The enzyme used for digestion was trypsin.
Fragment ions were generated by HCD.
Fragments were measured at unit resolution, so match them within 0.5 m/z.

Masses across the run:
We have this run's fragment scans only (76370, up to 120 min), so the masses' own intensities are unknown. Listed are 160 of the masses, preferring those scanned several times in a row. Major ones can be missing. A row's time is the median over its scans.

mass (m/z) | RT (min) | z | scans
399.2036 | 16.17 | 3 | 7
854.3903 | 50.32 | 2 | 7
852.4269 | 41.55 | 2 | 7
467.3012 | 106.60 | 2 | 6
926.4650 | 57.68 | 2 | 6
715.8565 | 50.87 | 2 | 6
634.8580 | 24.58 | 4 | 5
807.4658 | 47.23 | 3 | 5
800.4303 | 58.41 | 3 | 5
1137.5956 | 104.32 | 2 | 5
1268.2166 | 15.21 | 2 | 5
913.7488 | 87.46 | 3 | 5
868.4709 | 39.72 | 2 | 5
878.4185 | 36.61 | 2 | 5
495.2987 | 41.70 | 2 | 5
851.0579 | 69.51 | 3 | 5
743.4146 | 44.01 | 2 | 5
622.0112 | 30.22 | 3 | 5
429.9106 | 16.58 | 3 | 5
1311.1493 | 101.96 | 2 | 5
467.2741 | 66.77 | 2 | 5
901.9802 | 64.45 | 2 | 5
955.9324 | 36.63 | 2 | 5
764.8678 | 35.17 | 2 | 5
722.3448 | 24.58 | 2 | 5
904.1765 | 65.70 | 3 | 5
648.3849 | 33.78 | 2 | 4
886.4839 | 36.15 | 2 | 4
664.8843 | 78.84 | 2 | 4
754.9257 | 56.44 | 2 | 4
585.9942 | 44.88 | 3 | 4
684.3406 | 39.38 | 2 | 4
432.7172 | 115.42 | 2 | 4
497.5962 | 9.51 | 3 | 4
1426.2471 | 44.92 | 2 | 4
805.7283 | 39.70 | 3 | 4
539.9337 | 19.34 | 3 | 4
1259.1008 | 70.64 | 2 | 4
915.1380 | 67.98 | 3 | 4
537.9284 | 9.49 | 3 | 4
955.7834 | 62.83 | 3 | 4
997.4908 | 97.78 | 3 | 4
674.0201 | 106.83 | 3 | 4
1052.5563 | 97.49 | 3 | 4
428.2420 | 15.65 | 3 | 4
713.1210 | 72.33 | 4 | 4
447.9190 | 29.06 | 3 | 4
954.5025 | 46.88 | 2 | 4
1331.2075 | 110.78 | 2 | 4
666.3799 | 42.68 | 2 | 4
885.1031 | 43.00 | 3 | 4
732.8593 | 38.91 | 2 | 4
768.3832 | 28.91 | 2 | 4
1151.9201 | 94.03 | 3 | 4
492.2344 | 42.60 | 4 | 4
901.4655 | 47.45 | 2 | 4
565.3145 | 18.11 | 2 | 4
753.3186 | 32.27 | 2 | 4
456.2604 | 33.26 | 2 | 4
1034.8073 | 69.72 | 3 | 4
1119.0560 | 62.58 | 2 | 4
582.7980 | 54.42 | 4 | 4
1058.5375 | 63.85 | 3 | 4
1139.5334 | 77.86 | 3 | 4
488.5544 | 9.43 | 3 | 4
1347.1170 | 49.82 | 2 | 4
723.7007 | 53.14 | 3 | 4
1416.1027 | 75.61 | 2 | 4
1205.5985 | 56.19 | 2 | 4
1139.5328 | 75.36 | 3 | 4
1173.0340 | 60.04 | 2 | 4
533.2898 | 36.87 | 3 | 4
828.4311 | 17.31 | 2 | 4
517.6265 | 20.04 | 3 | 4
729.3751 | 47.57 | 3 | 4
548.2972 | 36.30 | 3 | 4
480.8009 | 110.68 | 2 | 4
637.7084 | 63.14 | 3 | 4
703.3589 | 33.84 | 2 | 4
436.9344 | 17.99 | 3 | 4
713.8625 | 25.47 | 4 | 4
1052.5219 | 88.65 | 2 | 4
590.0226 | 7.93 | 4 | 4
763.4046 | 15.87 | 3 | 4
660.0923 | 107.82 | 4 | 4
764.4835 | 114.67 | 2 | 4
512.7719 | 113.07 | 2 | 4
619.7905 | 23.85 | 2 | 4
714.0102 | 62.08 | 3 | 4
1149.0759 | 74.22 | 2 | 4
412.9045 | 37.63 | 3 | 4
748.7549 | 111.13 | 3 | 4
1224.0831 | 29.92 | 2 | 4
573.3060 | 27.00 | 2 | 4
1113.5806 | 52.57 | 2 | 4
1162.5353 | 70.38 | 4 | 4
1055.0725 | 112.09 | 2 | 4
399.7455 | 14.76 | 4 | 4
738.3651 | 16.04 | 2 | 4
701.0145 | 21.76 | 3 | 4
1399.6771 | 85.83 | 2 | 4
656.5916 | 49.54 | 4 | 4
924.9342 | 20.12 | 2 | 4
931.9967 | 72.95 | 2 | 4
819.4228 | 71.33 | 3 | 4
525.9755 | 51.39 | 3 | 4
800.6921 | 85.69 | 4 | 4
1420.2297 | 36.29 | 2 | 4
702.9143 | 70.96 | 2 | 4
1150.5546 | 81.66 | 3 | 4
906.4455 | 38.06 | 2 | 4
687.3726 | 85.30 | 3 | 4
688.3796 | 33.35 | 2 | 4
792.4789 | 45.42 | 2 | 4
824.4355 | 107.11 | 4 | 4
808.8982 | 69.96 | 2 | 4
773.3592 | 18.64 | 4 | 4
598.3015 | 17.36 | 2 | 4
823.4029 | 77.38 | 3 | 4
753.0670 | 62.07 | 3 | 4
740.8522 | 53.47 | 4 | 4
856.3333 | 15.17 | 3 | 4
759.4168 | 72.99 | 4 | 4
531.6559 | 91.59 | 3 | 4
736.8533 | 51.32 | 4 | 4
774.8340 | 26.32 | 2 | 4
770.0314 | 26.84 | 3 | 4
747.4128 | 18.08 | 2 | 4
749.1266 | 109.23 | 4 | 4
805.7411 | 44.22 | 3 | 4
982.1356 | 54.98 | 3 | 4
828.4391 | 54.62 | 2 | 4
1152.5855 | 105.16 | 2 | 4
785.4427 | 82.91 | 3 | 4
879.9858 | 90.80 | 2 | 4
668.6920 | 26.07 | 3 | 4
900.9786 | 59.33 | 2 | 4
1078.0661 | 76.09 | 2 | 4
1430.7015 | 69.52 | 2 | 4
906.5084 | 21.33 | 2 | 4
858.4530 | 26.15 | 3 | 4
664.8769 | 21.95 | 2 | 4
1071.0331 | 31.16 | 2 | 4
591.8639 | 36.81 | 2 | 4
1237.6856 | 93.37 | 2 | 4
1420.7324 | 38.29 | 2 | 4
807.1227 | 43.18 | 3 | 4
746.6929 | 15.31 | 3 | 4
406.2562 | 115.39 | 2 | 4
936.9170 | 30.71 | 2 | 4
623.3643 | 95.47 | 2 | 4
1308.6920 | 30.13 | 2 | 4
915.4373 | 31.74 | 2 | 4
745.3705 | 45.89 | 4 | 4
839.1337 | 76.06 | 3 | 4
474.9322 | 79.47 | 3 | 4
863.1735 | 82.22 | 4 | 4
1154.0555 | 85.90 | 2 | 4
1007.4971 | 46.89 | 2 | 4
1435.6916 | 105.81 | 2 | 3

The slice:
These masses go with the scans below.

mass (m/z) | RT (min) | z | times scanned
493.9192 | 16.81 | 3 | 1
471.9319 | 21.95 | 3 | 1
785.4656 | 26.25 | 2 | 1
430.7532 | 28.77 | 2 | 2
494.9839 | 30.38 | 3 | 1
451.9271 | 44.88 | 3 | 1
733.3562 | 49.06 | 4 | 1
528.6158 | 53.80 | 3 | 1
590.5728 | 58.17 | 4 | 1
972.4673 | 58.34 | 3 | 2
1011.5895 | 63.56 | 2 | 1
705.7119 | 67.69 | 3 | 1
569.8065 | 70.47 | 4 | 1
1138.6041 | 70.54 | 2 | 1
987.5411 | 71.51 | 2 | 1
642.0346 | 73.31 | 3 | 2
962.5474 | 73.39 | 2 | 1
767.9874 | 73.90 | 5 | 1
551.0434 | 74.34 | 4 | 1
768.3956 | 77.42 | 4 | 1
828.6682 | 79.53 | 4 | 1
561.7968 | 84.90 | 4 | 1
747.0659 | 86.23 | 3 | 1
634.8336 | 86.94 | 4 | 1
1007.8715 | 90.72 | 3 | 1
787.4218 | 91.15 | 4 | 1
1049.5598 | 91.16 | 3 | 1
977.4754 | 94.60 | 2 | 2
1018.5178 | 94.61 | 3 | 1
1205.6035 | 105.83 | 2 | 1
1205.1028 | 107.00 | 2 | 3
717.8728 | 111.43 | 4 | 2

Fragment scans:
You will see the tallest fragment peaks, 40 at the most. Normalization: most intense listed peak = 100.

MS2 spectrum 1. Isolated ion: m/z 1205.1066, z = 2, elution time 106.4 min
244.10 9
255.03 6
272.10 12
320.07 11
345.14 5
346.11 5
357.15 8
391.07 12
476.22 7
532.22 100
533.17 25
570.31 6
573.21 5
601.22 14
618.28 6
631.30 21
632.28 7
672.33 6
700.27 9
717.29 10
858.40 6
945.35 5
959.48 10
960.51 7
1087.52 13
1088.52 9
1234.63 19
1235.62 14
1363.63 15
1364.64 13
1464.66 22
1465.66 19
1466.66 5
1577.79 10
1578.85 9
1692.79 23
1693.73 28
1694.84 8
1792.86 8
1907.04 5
Putative peptide: FDGALNVDLTEFQTNLVPYPR (99%)
Fragment annotation:
532.22: y4
1693.73: y14 isotope
533.17: y4 isotope
1692.79: y14
1464.66: y12
631.30: y5
1465.66: y12 isotope
1234.63: y10
1363.63: y11
601.22: b6-NH3
1235.62: y10 isotope
1364.64: y11 isotope
1087.52: y9
391.07: b4
272.10: y2
320.07: b3
1577.79: y13
959.48: y8
717.29: b7
1578.85: y13 isotope
700.27: b7-NH3
1088.52: y9 isotope
960.51: y8 isotope
476.22: a5
632.28: y5 isotope
618.28: b6
858.40: y7
255.03: y2-NH3
945.35: b9

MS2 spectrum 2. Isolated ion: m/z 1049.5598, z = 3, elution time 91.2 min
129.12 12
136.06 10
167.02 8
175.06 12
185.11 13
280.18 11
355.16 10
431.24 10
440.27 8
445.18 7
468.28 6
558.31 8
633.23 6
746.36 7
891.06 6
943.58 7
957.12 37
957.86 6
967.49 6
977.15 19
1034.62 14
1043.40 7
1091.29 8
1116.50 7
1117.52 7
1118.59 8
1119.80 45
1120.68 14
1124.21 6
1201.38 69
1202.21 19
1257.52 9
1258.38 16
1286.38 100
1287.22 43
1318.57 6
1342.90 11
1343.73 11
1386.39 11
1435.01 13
Putative peptide: YDPSIGIYGLDFYVVLGRPGFSIADKKR (90%)
Fragment annotation:
1286.38: y23++
1201.38: y21++
1119.80: y20++
957.12: y26+++
977.15: y17++
1034.62: y18++
1435.01: y26++
175.06: y1
1342.90: y24++
1386.39: y25++
431.24: y3
136.06: Y immonium
558.31: b5-H2O
1091.29: y19++
1118.59: y10
746.36: b7
445.18: b4-H2O
633.23: b6

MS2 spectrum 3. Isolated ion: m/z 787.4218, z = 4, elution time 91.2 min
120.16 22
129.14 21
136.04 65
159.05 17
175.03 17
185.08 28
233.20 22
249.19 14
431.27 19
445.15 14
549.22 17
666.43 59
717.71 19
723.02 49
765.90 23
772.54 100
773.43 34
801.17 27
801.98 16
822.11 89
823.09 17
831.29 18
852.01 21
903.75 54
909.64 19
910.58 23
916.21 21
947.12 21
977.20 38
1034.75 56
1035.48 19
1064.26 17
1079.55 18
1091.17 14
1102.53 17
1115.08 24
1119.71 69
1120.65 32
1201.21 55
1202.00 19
The same neutral mass as scan 2, at another charge and at about the same time. Shared peaks include scan 2's y1, y3, y17++, y18++, y19++, y20++ and y21++.
Putative peptide: YDPSIGIYGLDFYVVLGRPGFSIADKKR (90%)
Fragment annotation:
772.54: y14++
822.11: y15++
1119.71: y20++
136.04: Y immonium
666.43: y12++
1034.75: y18++
1201.21: y21++
903.75: y16++
723.02: y13++
977.20: y17++
801.17: y21+++
120.16: F immonium
852.01: b15++
909.64: b8
431.27: y3
1079.55: b10
175.03: y1
445.15: b4-H2O
1091.17: y19++

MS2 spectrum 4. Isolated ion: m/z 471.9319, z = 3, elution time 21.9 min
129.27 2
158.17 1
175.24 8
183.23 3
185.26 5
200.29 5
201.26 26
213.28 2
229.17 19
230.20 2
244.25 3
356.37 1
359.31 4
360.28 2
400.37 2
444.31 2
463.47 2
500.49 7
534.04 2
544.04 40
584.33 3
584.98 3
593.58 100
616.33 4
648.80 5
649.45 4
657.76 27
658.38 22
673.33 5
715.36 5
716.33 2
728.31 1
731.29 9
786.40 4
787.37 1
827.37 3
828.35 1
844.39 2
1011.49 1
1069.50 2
Putative peptide: VEVSGRLGGAEIAR (99%)
Fragment annotation:
593.58: y12++
544.04: y11++
657.76: y13++
201.26: a2
229.17: b2
175.24: y1
500.49: y10++
673.33: y7
359.31: y3
616.33: y6
786.40: y8
584.33: y12-H2O++
787.37: y8 isotope

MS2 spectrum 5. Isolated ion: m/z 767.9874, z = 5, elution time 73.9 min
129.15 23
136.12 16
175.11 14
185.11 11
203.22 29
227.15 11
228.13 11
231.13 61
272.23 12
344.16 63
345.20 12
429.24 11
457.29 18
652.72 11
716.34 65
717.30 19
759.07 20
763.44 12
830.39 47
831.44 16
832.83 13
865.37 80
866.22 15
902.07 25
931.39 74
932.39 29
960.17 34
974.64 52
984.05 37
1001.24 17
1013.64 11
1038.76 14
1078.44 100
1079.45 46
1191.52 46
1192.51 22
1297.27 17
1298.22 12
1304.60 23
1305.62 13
Putative peptide: TSSLSILAIAGVEPYQEKPGEEYMNEAQLAHFRR as its M+1 isotope (75%)
Fragment annotation:
865.37: y21+++
344.16: y5++
974.64: y16++
984.05: y25+++ or b19-H2O++
960.17: y24+++
1297.27: y21++
136.12: Y immonium
1038.76: y17++
175.11: y1
832.83: y20+++ or y13++

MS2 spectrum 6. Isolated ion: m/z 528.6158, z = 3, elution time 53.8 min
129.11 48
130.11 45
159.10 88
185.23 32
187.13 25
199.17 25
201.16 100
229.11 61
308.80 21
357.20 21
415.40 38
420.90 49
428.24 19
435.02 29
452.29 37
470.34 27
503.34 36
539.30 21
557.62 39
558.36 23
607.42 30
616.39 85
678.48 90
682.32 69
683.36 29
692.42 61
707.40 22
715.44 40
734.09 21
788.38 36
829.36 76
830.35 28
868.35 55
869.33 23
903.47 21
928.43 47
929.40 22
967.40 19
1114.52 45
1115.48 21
Putative peptide: VEAAVWVHQERIF (99%)
Fragment annotation:
201.16: a2
678.48: y11++
159.10: W immonium
829.36: y6
692.42: y5
229.11: b2
928.43: y7
1114.52: y8
557.62: y8++
415.40: y6++
607.42: y9++
830.35: y6 isotope
470.34: b5
929.40: y7 isotope
1115.48: y8 isotope

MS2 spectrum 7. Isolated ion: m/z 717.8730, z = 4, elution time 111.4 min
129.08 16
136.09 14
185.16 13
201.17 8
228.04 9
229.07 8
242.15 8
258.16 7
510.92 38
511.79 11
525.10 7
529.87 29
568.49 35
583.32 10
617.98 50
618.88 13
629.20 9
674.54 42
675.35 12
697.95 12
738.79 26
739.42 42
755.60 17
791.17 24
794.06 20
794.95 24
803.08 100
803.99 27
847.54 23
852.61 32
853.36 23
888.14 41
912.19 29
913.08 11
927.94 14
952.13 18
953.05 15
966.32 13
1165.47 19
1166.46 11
Putative peptide: SGPGDEFYLQAVQELVDSALAHRIPR (99%)
Fragment annotation:
803.08: y14++
617.98: y11++
674.54: y12++
888.14: y16++
510.92: y9++
568.49: y10++
852.61: y15++
738.79: y13++
794.06: y14-H2O++
1165.47: b11
952.13: y17++
927.94: y25+++
136.09: Y immonium
966.32: b9
1166.46: b11 isotope
583.32: b11++
242.15: b3
525.10: b6-H2O

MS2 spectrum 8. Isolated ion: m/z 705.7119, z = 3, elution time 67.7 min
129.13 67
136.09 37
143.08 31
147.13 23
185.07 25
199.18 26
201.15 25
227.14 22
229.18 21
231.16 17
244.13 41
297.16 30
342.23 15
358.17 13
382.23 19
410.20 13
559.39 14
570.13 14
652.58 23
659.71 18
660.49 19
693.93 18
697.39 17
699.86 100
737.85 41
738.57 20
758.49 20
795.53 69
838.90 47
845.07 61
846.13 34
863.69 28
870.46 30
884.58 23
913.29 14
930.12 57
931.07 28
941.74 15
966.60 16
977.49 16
Putative peptide: QQGLVDGLFLLRDSQSNPK (99%)
Fragment annotation:
699.86: precursor-H2O+++
795.53: y14++
129.13: y1-H2O or b2++
845.07: y15++
930.12: y17++
244.13: y2
737.85: y13++
297.16: b3-NH3
870.46: b16-H2O++
147.13: y1
227.14: y2-NH3
229.18: a2
660.49: y6
410.20: b4-NH3
358.17: y3

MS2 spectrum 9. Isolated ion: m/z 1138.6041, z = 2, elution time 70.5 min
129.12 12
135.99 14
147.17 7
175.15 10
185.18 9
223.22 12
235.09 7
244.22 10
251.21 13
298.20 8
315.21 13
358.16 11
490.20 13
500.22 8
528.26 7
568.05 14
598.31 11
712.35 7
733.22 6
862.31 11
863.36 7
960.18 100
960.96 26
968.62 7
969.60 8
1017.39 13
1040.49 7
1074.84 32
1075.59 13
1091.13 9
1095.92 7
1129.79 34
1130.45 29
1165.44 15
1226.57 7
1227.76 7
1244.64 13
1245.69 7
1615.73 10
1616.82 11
Putative peptide: AFRDYLRQDIGEILIDNPK (90%)
Fragment annotation:
960.18: b16++
1129.79: precursor-H2O++
1130.45: precursor-NH3++
1165.44: b9
135.99: Y immonium
490.20: b4
1017.39: b17++
129.12: y1-H2O
358.16: y3 or b3-NH3
244.22: y2
500.22: y9++
1226.57: y11
147.17: y1

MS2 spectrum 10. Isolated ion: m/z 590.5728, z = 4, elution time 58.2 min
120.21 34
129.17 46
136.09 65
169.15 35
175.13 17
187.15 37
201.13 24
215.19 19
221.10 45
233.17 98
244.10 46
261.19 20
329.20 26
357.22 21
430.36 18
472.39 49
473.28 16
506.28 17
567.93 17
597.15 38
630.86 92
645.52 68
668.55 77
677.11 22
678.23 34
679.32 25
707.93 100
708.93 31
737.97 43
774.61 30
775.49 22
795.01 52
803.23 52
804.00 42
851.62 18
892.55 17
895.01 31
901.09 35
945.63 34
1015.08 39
Putative peptide: AGDIITSLNGKPLNSFAELRSR (99%)
Fragment annotation:
630.86: y17+++
668.55: y18+++
645.52: y11++
795.01: y14++
244.10: b3
129.17: b2
737.97: y13++
597.15: y16+++ or y10++
945.63: y17++
120.21: F immonium
895.01: y16++
329.20: a4
357.22: b4
851.62: y15++
175.13: y1

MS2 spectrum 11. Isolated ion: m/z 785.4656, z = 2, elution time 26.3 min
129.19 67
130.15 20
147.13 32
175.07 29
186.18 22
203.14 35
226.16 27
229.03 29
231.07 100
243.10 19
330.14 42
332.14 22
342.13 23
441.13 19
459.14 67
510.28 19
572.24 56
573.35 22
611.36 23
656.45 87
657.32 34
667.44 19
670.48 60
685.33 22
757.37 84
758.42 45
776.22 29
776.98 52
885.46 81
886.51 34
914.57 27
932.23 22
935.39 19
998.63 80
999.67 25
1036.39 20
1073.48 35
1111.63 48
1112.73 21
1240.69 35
Putative peptide: TEVELLKTPNLGKK (99%)
Fragment annotation:
231.07: b2
656.45: y6
757.37: y7
885.46: y8
998.63: y9
459.14: b4
670.48: y12++
572.24: b5
1111.63: y10
758.42: y7 isotope
330.14: b3
1240.69: y11
203.14: a2
886.51: y8 isotope
657.32: y6 isotope
147.13: y1
776.22: precursor-H2O++
914.57: b8
999.67: y9 isotope
685.33: b6
332.14: y3
573.35: b5 isotope
1112.73: y10 isotope
441.13: b4-H2O
667.44: b6-H2O

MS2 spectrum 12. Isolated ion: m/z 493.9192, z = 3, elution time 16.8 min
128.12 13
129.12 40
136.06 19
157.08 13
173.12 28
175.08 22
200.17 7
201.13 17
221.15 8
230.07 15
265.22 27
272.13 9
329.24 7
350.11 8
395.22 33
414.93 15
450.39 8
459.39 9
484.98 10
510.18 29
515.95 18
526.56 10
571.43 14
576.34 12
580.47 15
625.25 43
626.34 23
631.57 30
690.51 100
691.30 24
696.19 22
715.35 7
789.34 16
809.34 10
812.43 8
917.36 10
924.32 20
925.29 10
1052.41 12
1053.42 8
Putative peptide: VTQVKDLAN(+0.98)DGYR (99%)
Fragment annotation:
690.51: y12++
625.25: y5
395.22: y3
510.18: y4
173.12: a2
626.34: y5 isotope
175.08: y1
696.19: y6
924.32: y8
136.06: Y immonium
201.13: b2
157.08: y1-H2O
576.34: y10++
1052.41: y9
925.29: y8 isotope
809.34: y7
526.56: y9++
1053.42: y9 isotope
329.24: b3

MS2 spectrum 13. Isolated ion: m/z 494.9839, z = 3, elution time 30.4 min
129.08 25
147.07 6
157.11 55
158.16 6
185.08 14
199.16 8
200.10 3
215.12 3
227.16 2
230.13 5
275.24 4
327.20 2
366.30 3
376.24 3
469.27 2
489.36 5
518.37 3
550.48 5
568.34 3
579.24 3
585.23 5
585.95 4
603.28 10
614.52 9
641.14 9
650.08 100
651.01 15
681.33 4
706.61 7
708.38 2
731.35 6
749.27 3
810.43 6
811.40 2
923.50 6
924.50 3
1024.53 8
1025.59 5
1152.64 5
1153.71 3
Putative peptide: AIAQLRVIELTKK (95%)
Fragment annotation:
650.08: y11++
157.11: a2
129.08: y1-H2O
185.08: b2
614.52: y10++
641.14: y11-H2O++
706.61: y12++
147.07: y1
731.35: y6
550.48: y9++
275.24: y2
376.24: y3
327.20: b6++
469.27: a5

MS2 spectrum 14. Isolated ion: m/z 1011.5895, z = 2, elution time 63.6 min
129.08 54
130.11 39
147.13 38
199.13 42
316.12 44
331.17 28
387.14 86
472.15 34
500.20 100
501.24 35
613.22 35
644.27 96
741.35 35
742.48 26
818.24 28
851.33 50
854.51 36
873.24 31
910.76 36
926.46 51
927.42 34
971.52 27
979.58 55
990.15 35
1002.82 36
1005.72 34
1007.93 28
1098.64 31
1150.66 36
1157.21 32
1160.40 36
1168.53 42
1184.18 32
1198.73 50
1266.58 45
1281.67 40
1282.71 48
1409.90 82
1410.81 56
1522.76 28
Putative peptide: SDIALIQIQNPK(+42.01)NLTAIK (85%)
Fragment annotation:
500.20: b5
387.14: b4
1409.90: y12
1410.81: y12 isotope
129.08: y1-H2O
926.46: y8
316.12: b3
1168.53: y10
1281.67: y11
147.13: y1
910.76: y16++
1002.82: precursor-H2O++
854.51: b8
613.22: b6
741.35: b7
501.24: b5 isotope
927.42: y8 isotope
818.24: y14++
1522.76: y13
331.17: y3

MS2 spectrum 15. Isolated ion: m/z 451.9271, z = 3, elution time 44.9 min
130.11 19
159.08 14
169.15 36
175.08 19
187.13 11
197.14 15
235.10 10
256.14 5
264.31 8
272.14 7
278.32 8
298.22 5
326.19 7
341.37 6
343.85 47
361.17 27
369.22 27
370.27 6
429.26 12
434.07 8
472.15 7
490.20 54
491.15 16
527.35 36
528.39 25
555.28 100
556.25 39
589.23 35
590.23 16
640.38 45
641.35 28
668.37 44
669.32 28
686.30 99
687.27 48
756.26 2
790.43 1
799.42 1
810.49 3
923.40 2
Putative peptide: RVLWIPVEGER (99%)
Fragment annotation:
555.28: b4
686.30: y6
490.20: y4
687.27: y6 isotope
343.85: y6++
668.37: b5
556.25: b4 isotope
527.35: a4
589.23: y5
369.22: b3
361.17: y3
175.08: y1
491.15: y4 isotope
590.23: y5 isotope
159.08: W immonium
278.32: b4++
472.15: y4-H2O
341.37: a3
370.27: b3 isotope
256.14: b2
799.42: y7

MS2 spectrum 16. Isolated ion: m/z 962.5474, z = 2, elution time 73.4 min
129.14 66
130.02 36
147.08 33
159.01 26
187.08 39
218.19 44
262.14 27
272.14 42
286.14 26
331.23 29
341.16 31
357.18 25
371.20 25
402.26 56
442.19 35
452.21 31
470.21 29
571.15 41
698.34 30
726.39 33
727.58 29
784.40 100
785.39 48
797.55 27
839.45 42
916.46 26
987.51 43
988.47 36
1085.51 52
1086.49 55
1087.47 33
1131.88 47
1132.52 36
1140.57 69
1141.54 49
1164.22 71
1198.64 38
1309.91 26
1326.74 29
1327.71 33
Putative peptide: VSLGLKQLGEDPWVAIAK (99%)
Fragment annotation:
784.40: y7
1140.57: b11
129.14: y1-H2O
402.26: y4
1085.51: y10
1141.54: b11 isotope
785.39: y7 isotope
218.19: y2
272.14: a3
839.45: b8
187.08: b2
1198.64: y11
147.08: y1
726.39: b7
452.21: b5-H2O
1326.74: y12
331.23: y3
470.21: b5
797.55: b15++
159.01: W immonium
357.18: b4

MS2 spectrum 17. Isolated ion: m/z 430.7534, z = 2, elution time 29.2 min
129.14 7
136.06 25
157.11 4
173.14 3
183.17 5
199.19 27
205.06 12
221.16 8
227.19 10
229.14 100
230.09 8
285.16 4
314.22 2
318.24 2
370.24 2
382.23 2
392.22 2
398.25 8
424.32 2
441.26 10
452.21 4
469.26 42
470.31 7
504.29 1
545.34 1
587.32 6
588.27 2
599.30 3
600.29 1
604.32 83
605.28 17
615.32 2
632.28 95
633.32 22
Putative peptide: RQLAYPI (95%)
Fragment annotation:
229.14: y2
632.28: b5
604.32: a5
469.26: b4
136.06: Y immonium
633.32: b5 isotope
441.26: a4
398.25: b3
129.14: a1
470.31: b4 isotope
285.16: b2
452.21: b4-NH3
370.24: a3
392.22: y3
615.32: b5-NH3

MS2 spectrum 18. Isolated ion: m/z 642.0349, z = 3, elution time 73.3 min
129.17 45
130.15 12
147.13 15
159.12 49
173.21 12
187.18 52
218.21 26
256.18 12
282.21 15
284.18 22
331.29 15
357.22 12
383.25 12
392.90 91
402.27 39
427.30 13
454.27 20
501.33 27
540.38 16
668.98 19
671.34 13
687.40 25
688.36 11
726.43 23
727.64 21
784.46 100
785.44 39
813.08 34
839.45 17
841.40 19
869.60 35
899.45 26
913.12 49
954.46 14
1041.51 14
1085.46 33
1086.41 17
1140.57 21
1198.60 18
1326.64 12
Same neutral mass as scan 16, in a different charge state and at about the same time. The peaks in common include that scan's y1, y2, y3, y4, y7, y10, y11 and y12.
Putative peptide: VSLGLKQLGEDPWVAIAK (99%)
Fragment annotation:
784.46: y7
392.90: y7++
187.18: b2
159.12: W immonium
913.12: y17++
129.17: y1-H2O
785.44: y7 isotope
402.27: y4
869.60: y16++
813.08: y15++
1085.46: y10
501.33: y5
899.45: y8
218.21: y2
687.40: y6
726.43: b7
1140.57: b11
1198.60: y11
839.45: b8
1086.41: y10 isotope
147.13: y1
331.29: y3
282.21: b3-H2O
357.22: b4
1326.64: y12
688.36: y6 isotope

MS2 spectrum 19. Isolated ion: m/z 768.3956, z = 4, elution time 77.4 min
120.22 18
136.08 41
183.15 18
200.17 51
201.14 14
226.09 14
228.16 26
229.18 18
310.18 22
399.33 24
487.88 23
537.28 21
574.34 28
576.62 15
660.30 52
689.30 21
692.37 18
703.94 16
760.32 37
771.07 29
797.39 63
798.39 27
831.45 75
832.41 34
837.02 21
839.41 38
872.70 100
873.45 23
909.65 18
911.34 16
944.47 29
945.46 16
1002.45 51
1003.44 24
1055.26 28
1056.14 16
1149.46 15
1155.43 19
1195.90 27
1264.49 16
Putative peptide: QVVEPGAPALHAIADHFGANMIAADGTLQR (90%)
Fragment annotation:
872.70: y26+++
831.45: y8
797.39: y23+++
200.17: a2
760.32: y7
832.41: y8 isotope
944.47: y9
771.07: b23+++
574.34: y5
1055.26: y20++ or b21-H2O++
1195.90: y23++
228.16: b2
310.18: b3-NH3
689.30: y6
120.22: F immonium
703.94: y20+++ or b21-H2O+++

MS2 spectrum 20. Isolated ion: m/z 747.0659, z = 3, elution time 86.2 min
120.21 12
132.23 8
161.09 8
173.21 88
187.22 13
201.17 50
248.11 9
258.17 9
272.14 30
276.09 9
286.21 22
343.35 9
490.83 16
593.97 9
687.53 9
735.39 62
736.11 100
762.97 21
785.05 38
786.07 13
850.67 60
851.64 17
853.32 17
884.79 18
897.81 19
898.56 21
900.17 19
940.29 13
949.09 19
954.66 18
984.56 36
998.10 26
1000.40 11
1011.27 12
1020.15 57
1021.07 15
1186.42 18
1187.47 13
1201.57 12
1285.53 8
Putative peptide: SLAAQLDAAFRQGEHTGIQLI (90%)
Fragment annotation:
173.21: a2
735.39: y13++
1020.15: y19++
201.17: b2
984.56: y18++
272.14: b3
998.10: b19++
949.09: y17++
884.79: y16++
490.83: y13+++
120.21: F immonium
1011.27: y19-H2O++
343.35: b4
132.23: y1

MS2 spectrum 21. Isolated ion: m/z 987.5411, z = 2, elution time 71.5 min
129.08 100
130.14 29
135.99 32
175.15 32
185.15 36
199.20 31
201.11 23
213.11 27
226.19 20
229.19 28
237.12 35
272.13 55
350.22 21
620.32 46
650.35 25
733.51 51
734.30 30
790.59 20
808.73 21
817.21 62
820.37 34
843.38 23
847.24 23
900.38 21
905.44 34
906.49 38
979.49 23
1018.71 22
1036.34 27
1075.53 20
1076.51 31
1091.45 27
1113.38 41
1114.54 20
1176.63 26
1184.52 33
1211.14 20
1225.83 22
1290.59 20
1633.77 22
Putative peptide: LVEPTSGNTGIALAYVAAAR (90%)
Fragment annotation:
817.21: y17++
185.15: a2
905.44: y9
135.99: Y immonium
175.15: y1
229.19: y2-NH3
213.11: b2
1176.63: y12
650.35: y6
979.49: precursor-NH3++
1018.71: y10
1290.59: y13
1075.53: y11

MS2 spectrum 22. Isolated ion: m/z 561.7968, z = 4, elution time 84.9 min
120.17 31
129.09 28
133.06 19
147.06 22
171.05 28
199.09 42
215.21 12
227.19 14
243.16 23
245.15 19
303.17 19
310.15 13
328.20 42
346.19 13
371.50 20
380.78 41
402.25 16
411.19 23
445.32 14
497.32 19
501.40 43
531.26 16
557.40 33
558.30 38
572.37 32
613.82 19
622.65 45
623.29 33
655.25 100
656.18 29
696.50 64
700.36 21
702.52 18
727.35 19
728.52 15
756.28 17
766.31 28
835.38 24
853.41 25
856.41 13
Putative peptide: (+27.99)-M(+15.99)KTKLNELLEFPTPFTYK (85%)
Fragment annotation:
655.25: y5
696.50: b11++
622.65: b10++
328.20: y5++
380.78: b6++
558.30: y4
557.40: precursor-H2O++++
120.17: F immonium
656.18: y5 isotope
129.09: y1-H2O
853.41: y7
411.19: y3
147.06: y1
756.28: y6
445.32: b7++
310.15: y2
856.41: y14++

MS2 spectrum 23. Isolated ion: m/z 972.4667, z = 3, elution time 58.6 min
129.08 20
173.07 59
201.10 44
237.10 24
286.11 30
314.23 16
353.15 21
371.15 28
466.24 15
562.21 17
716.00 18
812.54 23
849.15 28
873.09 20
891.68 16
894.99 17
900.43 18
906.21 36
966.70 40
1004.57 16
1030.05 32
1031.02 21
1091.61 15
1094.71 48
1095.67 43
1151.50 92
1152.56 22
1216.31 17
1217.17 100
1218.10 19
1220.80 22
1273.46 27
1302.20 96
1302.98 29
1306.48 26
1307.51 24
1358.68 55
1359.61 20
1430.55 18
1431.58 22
Putative peptide: SIIGLMIESNIHEGN(+0.98)QSSEQPRSEMK (65%) / SIIGLMIESNIHEGNQ(+0.98)SSEQPRSEMK (15%)
Too few site-determining ions to place the modification firmly.
Fragment annotation for the leading candidate:
1151.50: y20++
173.07: a2
1094.71: y19++
201.10: b2
966.70: precursor-H2O+++
906.21: y24+++
1030.05: y18++
286.11: a3
371.15: b4
849.15: y22+++
1273.46: y22++
1306.48: y11
1307.51: y11 isotope
353.15: b4-H2O
873.09: y15++
129.08: y1-H2O
1216.31: y21++
1004.57: y8
314.23: b3
1091.61: y9
466.24: b5-H2O

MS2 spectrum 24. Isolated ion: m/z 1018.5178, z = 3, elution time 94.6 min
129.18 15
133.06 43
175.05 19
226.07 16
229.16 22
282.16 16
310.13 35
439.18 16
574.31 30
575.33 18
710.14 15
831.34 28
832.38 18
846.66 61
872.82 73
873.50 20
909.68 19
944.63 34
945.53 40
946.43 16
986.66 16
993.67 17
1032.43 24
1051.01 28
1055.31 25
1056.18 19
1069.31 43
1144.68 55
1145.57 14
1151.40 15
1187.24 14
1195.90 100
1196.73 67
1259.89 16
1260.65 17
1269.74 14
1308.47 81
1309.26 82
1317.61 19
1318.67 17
Relative to scan 19, the neutral mass is about 17.02 Da lighter. Recurring here: scan 19's y5, y8, y9, y23++ and y26+++.
Putative peptide: (-17.03)-QVVEPGAPALHAIADHFGANMIAADGTLQR (90%)
Fragment annotation:
1195.90: y23++
1308.47: y26++
872.82: y26+++
846.66: b26+++
945.53: b10
310.13: b3
944.63: y9
574.31: y5
831.34: y8
1055.31: y20++ or b21++
175.05: y1
1317.61: y13
1260.65: y12
1318.67: y13 isotope
1259.89: y25++
986.66: y19++
282.16: a3
439.18: b4
946.43: b10 isotope

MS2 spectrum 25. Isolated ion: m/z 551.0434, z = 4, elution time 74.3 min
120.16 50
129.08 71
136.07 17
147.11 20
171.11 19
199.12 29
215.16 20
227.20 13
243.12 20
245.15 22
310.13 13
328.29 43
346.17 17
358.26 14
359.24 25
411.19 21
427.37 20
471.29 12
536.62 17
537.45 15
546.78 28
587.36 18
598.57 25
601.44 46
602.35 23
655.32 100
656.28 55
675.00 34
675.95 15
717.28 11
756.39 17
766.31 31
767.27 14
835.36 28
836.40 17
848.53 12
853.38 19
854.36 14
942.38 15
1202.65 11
Compared with scan 22, this peptide measures about 43.01 Da lighter. Shared peaks include scan 22's y1, y2, y3, y5, y5++, y6 and y7. Shifted by that mass, divided by the ion's charge: scan 22's b6++ to 359.24, b10++ to 601.44, b11++ to 675.00.
Putative peptide: MKTKLN(+0.98)ELLEFPTPFTYK (98%)
Fragment annotation:
655.32: y5
129.08: y1-H2O
656.28: y5 isotope
120.16: F immonium
601.44: b10++
328.29: y5++
675.00: b11++
546.78: precursor-H2O++++
835.36: y7-H2O
359.24: b6++
245.15: b4++
411.19: y3
243.12: b2-NH3
147.11: y1
427.37: y7++
853.38: y7
136.07: Y immonium
536.62: b9++
756.39: y6
942.38: b8-NH3
358.26: b9+++
310.13: y2
471.29: b4-H2O
717.28: b6

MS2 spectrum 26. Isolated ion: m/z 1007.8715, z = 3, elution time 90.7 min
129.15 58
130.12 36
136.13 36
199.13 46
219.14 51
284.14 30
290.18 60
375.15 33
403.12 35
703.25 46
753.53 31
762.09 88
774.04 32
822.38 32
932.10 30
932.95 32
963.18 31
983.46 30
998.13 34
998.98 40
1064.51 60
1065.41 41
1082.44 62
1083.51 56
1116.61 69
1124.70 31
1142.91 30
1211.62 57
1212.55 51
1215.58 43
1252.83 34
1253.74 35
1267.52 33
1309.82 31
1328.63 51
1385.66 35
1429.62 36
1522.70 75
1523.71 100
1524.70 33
Putative peptide: FAALLQEGAIKQDIPTLFTDSTEAEAIK as its M+1 isotope (90%)
Fragment annotation:
762.09: y14++
1522.70: y14
290.18: b3
1064.51: y10
129.15: y1-H2O
1211.62: y11
219.14: b2
1212.55: y11 isotope
1065.41: y10 isotope
403.12: b4
1385.66: b13
1124.70: y21++
1309.82: y24++
1142.91: b11

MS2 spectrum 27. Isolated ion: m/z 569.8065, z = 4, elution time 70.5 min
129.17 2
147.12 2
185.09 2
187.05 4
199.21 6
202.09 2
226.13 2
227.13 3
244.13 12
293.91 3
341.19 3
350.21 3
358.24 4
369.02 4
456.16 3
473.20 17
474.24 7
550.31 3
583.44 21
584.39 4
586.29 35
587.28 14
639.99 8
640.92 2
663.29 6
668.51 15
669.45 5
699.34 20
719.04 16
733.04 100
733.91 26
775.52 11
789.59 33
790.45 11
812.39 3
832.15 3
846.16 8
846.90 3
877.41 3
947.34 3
Putative peptide: AFRDYLRQDIGEILIDNPK (99%)
Fragment annotation:
733.04: b12++
586.29: y5
789.59: b13++
583.44: b9++
699.34: y6
473.20: y4
668.51: b11++
587.28: y5 isotope
244.13: y2
846.16: b14++
639.99: b10++
474.24: y4 isotope
227.13: y2-NH3
350.21: y6++
456.16: y4-NH3
341.19: y3-NH3
147.12: y1
226.13: y2-H2O
129.17: y1-H2O

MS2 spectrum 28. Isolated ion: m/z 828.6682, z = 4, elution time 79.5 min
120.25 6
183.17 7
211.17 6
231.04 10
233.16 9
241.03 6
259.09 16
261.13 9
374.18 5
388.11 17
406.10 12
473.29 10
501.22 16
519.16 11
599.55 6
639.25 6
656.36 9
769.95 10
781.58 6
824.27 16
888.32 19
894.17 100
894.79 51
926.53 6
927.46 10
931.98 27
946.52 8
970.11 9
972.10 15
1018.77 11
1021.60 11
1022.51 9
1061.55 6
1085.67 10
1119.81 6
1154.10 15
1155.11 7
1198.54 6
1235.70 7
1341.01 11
Putative peptide: EEFLIPIYHQVAVQFADLHDTPGRMQEK (99%)
Fragment annotation:
894.17: y23+++
931.98: y24+++
388.11: b3-H2O
501.22: b4-H2O
259.09: b2
972.10: y17++
1154.10: y20++
406.10: b3
1018.77: y26+++
1021.60: y18++
1341.01: y23++
519.16: b4
1085.67: y19++
769.95: y20+++
231.04: a2
927.46: y16-H2O++
656.36: y11++
946.52: y8
1235.70: y21++
241.03: b2-H2O
120.25: F immonium
1198.54: y10
1061.55: y9
599.55: y10++

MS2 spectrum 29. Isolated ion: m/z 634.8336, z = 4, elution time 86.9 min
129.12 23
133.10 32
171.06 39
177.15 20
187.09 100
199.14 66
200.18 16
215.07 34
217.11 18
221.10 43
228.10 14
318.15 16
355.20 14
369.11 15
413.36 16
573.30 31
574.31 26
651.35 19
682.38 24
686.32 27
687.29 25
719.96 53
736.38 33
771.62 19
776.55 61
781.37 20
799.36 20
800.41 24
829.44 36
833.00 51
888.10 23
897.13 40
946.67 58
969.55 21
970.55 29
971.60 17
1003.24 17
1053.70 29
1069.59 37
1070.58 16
Putative peptide: TLSETIVQLIEDAENKEKYANK (90%)
Fragment annotation:
187.09: a2
776.55: y13++
946.67: y16++
719.96: y12++
833.00: y14++
897.13: y15++
215.07: b2
1053.70: y18++
129.12: y1-H2O
888.10: y15-H2O++
1003.24: y17++

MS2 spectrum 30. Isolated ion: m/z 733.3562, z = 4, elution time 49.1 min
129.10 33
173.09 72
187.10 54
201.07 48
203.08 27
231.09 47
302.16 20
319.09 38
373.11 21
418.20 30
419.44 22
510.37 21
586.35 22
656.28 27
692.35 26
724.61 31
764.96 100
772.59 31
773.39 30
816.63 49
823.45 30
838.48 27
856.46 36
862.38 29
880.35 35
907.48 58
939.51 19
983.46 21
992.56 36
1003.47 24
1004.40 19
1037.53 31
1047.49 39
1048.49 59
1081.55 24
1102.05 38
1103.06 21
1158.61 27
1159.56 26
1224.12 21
Putative peptide: SIIGLMIESNIHEGNQSSEQPRSEM(+15.99)K (90%)
Fragment annotation:
173.09: a2
816.63: y21+++
201.07: b2
1102.05: y19++
880.35: y15++
129.10: y1-H2O
1037.53: y18++
1158.61: y20++
692.35: y18+++
1003.47: y8-NH3
586.35: b11++
510.37: y4
1224.12: y21++
1004.40: y8-NH3 isotope

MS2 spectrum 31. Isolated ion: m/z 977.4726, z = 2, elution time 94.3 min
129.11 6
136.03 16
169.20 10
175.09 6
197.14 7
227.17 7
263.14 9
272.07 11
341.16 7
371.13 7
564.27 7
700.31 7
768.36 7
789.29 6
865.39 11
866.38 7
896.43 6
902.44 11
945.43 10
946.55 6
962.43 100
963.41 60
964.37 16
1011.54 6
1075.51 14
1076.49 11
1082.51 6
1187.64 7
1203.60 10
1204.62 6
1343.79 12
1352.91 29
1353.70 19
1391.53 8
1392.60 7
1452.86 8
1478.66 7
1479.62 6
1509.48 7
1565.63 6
Putative peptide: not identified

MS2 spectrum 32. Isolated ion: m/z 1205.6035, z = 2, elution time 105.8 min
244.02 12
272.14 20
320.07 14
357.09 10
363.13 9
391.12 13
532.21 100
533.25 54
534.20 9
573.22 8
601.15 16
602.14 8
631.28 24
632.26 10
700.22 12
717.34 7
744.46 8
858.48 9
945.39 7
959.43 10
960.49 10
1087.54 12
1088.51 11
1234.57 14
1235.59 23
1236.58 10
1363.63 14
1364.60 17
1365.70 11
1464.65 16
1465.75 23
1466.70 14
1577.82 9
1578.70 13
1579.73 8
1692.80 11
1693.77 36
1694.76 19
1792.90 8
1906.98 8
Relative to scan 1, this peptide measures about 0.99 Da heavier. Shared peaks include that scan's b4, b7, b9, y2, y4, y5, y7 and y8.
Putative peptide: FDGALNVDLTEFQ(+0.98)TNLVPYPR (55%) / FDGALNVDLTEFQTN(+0.98)LVPYPR (20%)
Too few site-determining ions to place the modification firmly.
Fragment annotation for the leading candidate:
532.21: y4
1693.77: y14
631.28: y5
1235.59: y10
1465.75: y12
272.14: y2
1694.76: y14 isotope
1364.60: y11
601.15: b6-NH3
1466.70: y12 isotope
320.07: b3
391.12: b4
1578.70: y13
700.22: b7-NH3
1365.70: y11 isotope
1088.51: y9
632.26: y5 isotope
1236.58: y10 isotope
959.43: y8
858.48: y7
363.13: a4
744.46: y6
1906.98: y16
1579.73: y13 isotope
602.14: b6-NH3 isotope
1792.90: y15
945.39: b9
717.34: b7

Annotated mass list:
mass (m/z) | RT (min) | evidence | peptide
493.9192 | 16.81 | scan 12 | VTQVKDLAN(+0.98)DGYR
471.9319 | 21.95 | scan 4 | VEVSGRLGGAEIAR
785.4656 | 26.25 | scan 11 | TEVELLKTPNLGKK
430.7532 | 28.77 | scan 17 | RQLAYPI
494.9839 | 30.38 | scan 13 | AIAQLRVIELTKK
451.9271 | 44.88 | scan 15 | RVLWIPVEGER
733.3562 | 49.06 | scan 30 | SIIGLMIESNIHEGNQSSEQPRSEM(+15.99)K
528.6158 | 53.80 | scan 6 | VEAAVWVHQERIF
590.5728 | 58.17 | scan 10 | AGDIITSLNGKPLNSFAELRSR
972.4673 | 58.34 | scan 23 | SIIGLMIESNIHEGN(+0.98)QSSEQPRSEMK (uncertain)
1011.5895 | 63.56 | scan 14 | SDIALIQIQNPK(+42.01)NLTAIK
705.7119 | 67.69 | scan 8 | QQGLVDGLFLLRDSQSNPK
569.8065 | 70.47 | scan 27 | AFRDYLRQDIGEILIDNPK
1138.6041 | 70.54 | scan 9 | AFRDYLRQDIGEILIDNPK
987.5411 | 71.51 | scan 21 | LVEPTSGNTGIALAYVAAAR
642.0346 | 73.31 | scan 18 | VSLGLKQLGEDPWVAIAK
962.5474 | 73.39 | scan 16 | VSLGLKQLGEDPWVAIAK
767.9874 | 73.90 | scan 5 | TSSLSILAIAGVEPYQEKPGEEYMNEAQLAHFRR as its M+1 isotope (uncertain)
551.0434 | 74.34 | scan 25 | MKTKLN(+0.98)ELLEFPTPFTYK
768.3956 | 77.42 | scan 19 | QVVEPGAPALHAIADHFGANMIAADGTLQR
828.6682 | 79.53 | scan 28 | EEFLIPIYHQVAVQFADLHDTPGRMQEK
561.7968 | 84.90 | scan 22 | (+27.99)-M(+15.99)KTKLNELLEFPTPFTYK
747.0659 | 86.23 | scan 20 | SLAAQLDAAFRQGEHTGIQLI
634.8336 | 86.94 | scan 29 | TLSETIVQLIEDAENKEKYANK
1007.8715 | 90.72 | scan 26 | FAALLQEGAIKQDIPTLFTDSTEAEAIK as its M+1 isotope
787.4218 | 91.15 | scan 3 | YDPSIGIYGLDFYVVLGRPGFSIADKKR
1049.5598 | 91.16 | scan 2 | YDPSIGIYGLDFYVVLGRPGFSIADKKR
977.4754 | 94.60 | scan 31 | not assigned
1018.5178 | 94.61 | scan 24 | (-17.03)-QVVEPGAPALHAIADHFGANMIAADGTLQR
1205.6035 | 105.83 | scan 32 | FDGALNVDLTEFQ(+0.98)TNLVPYPR (uncertain)
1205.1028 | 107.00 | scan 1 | FDGALNVDLTEFQTNLVPYPR
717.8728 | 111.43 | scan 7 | SGPGDEFYLQAVQELVDSALAHRIPR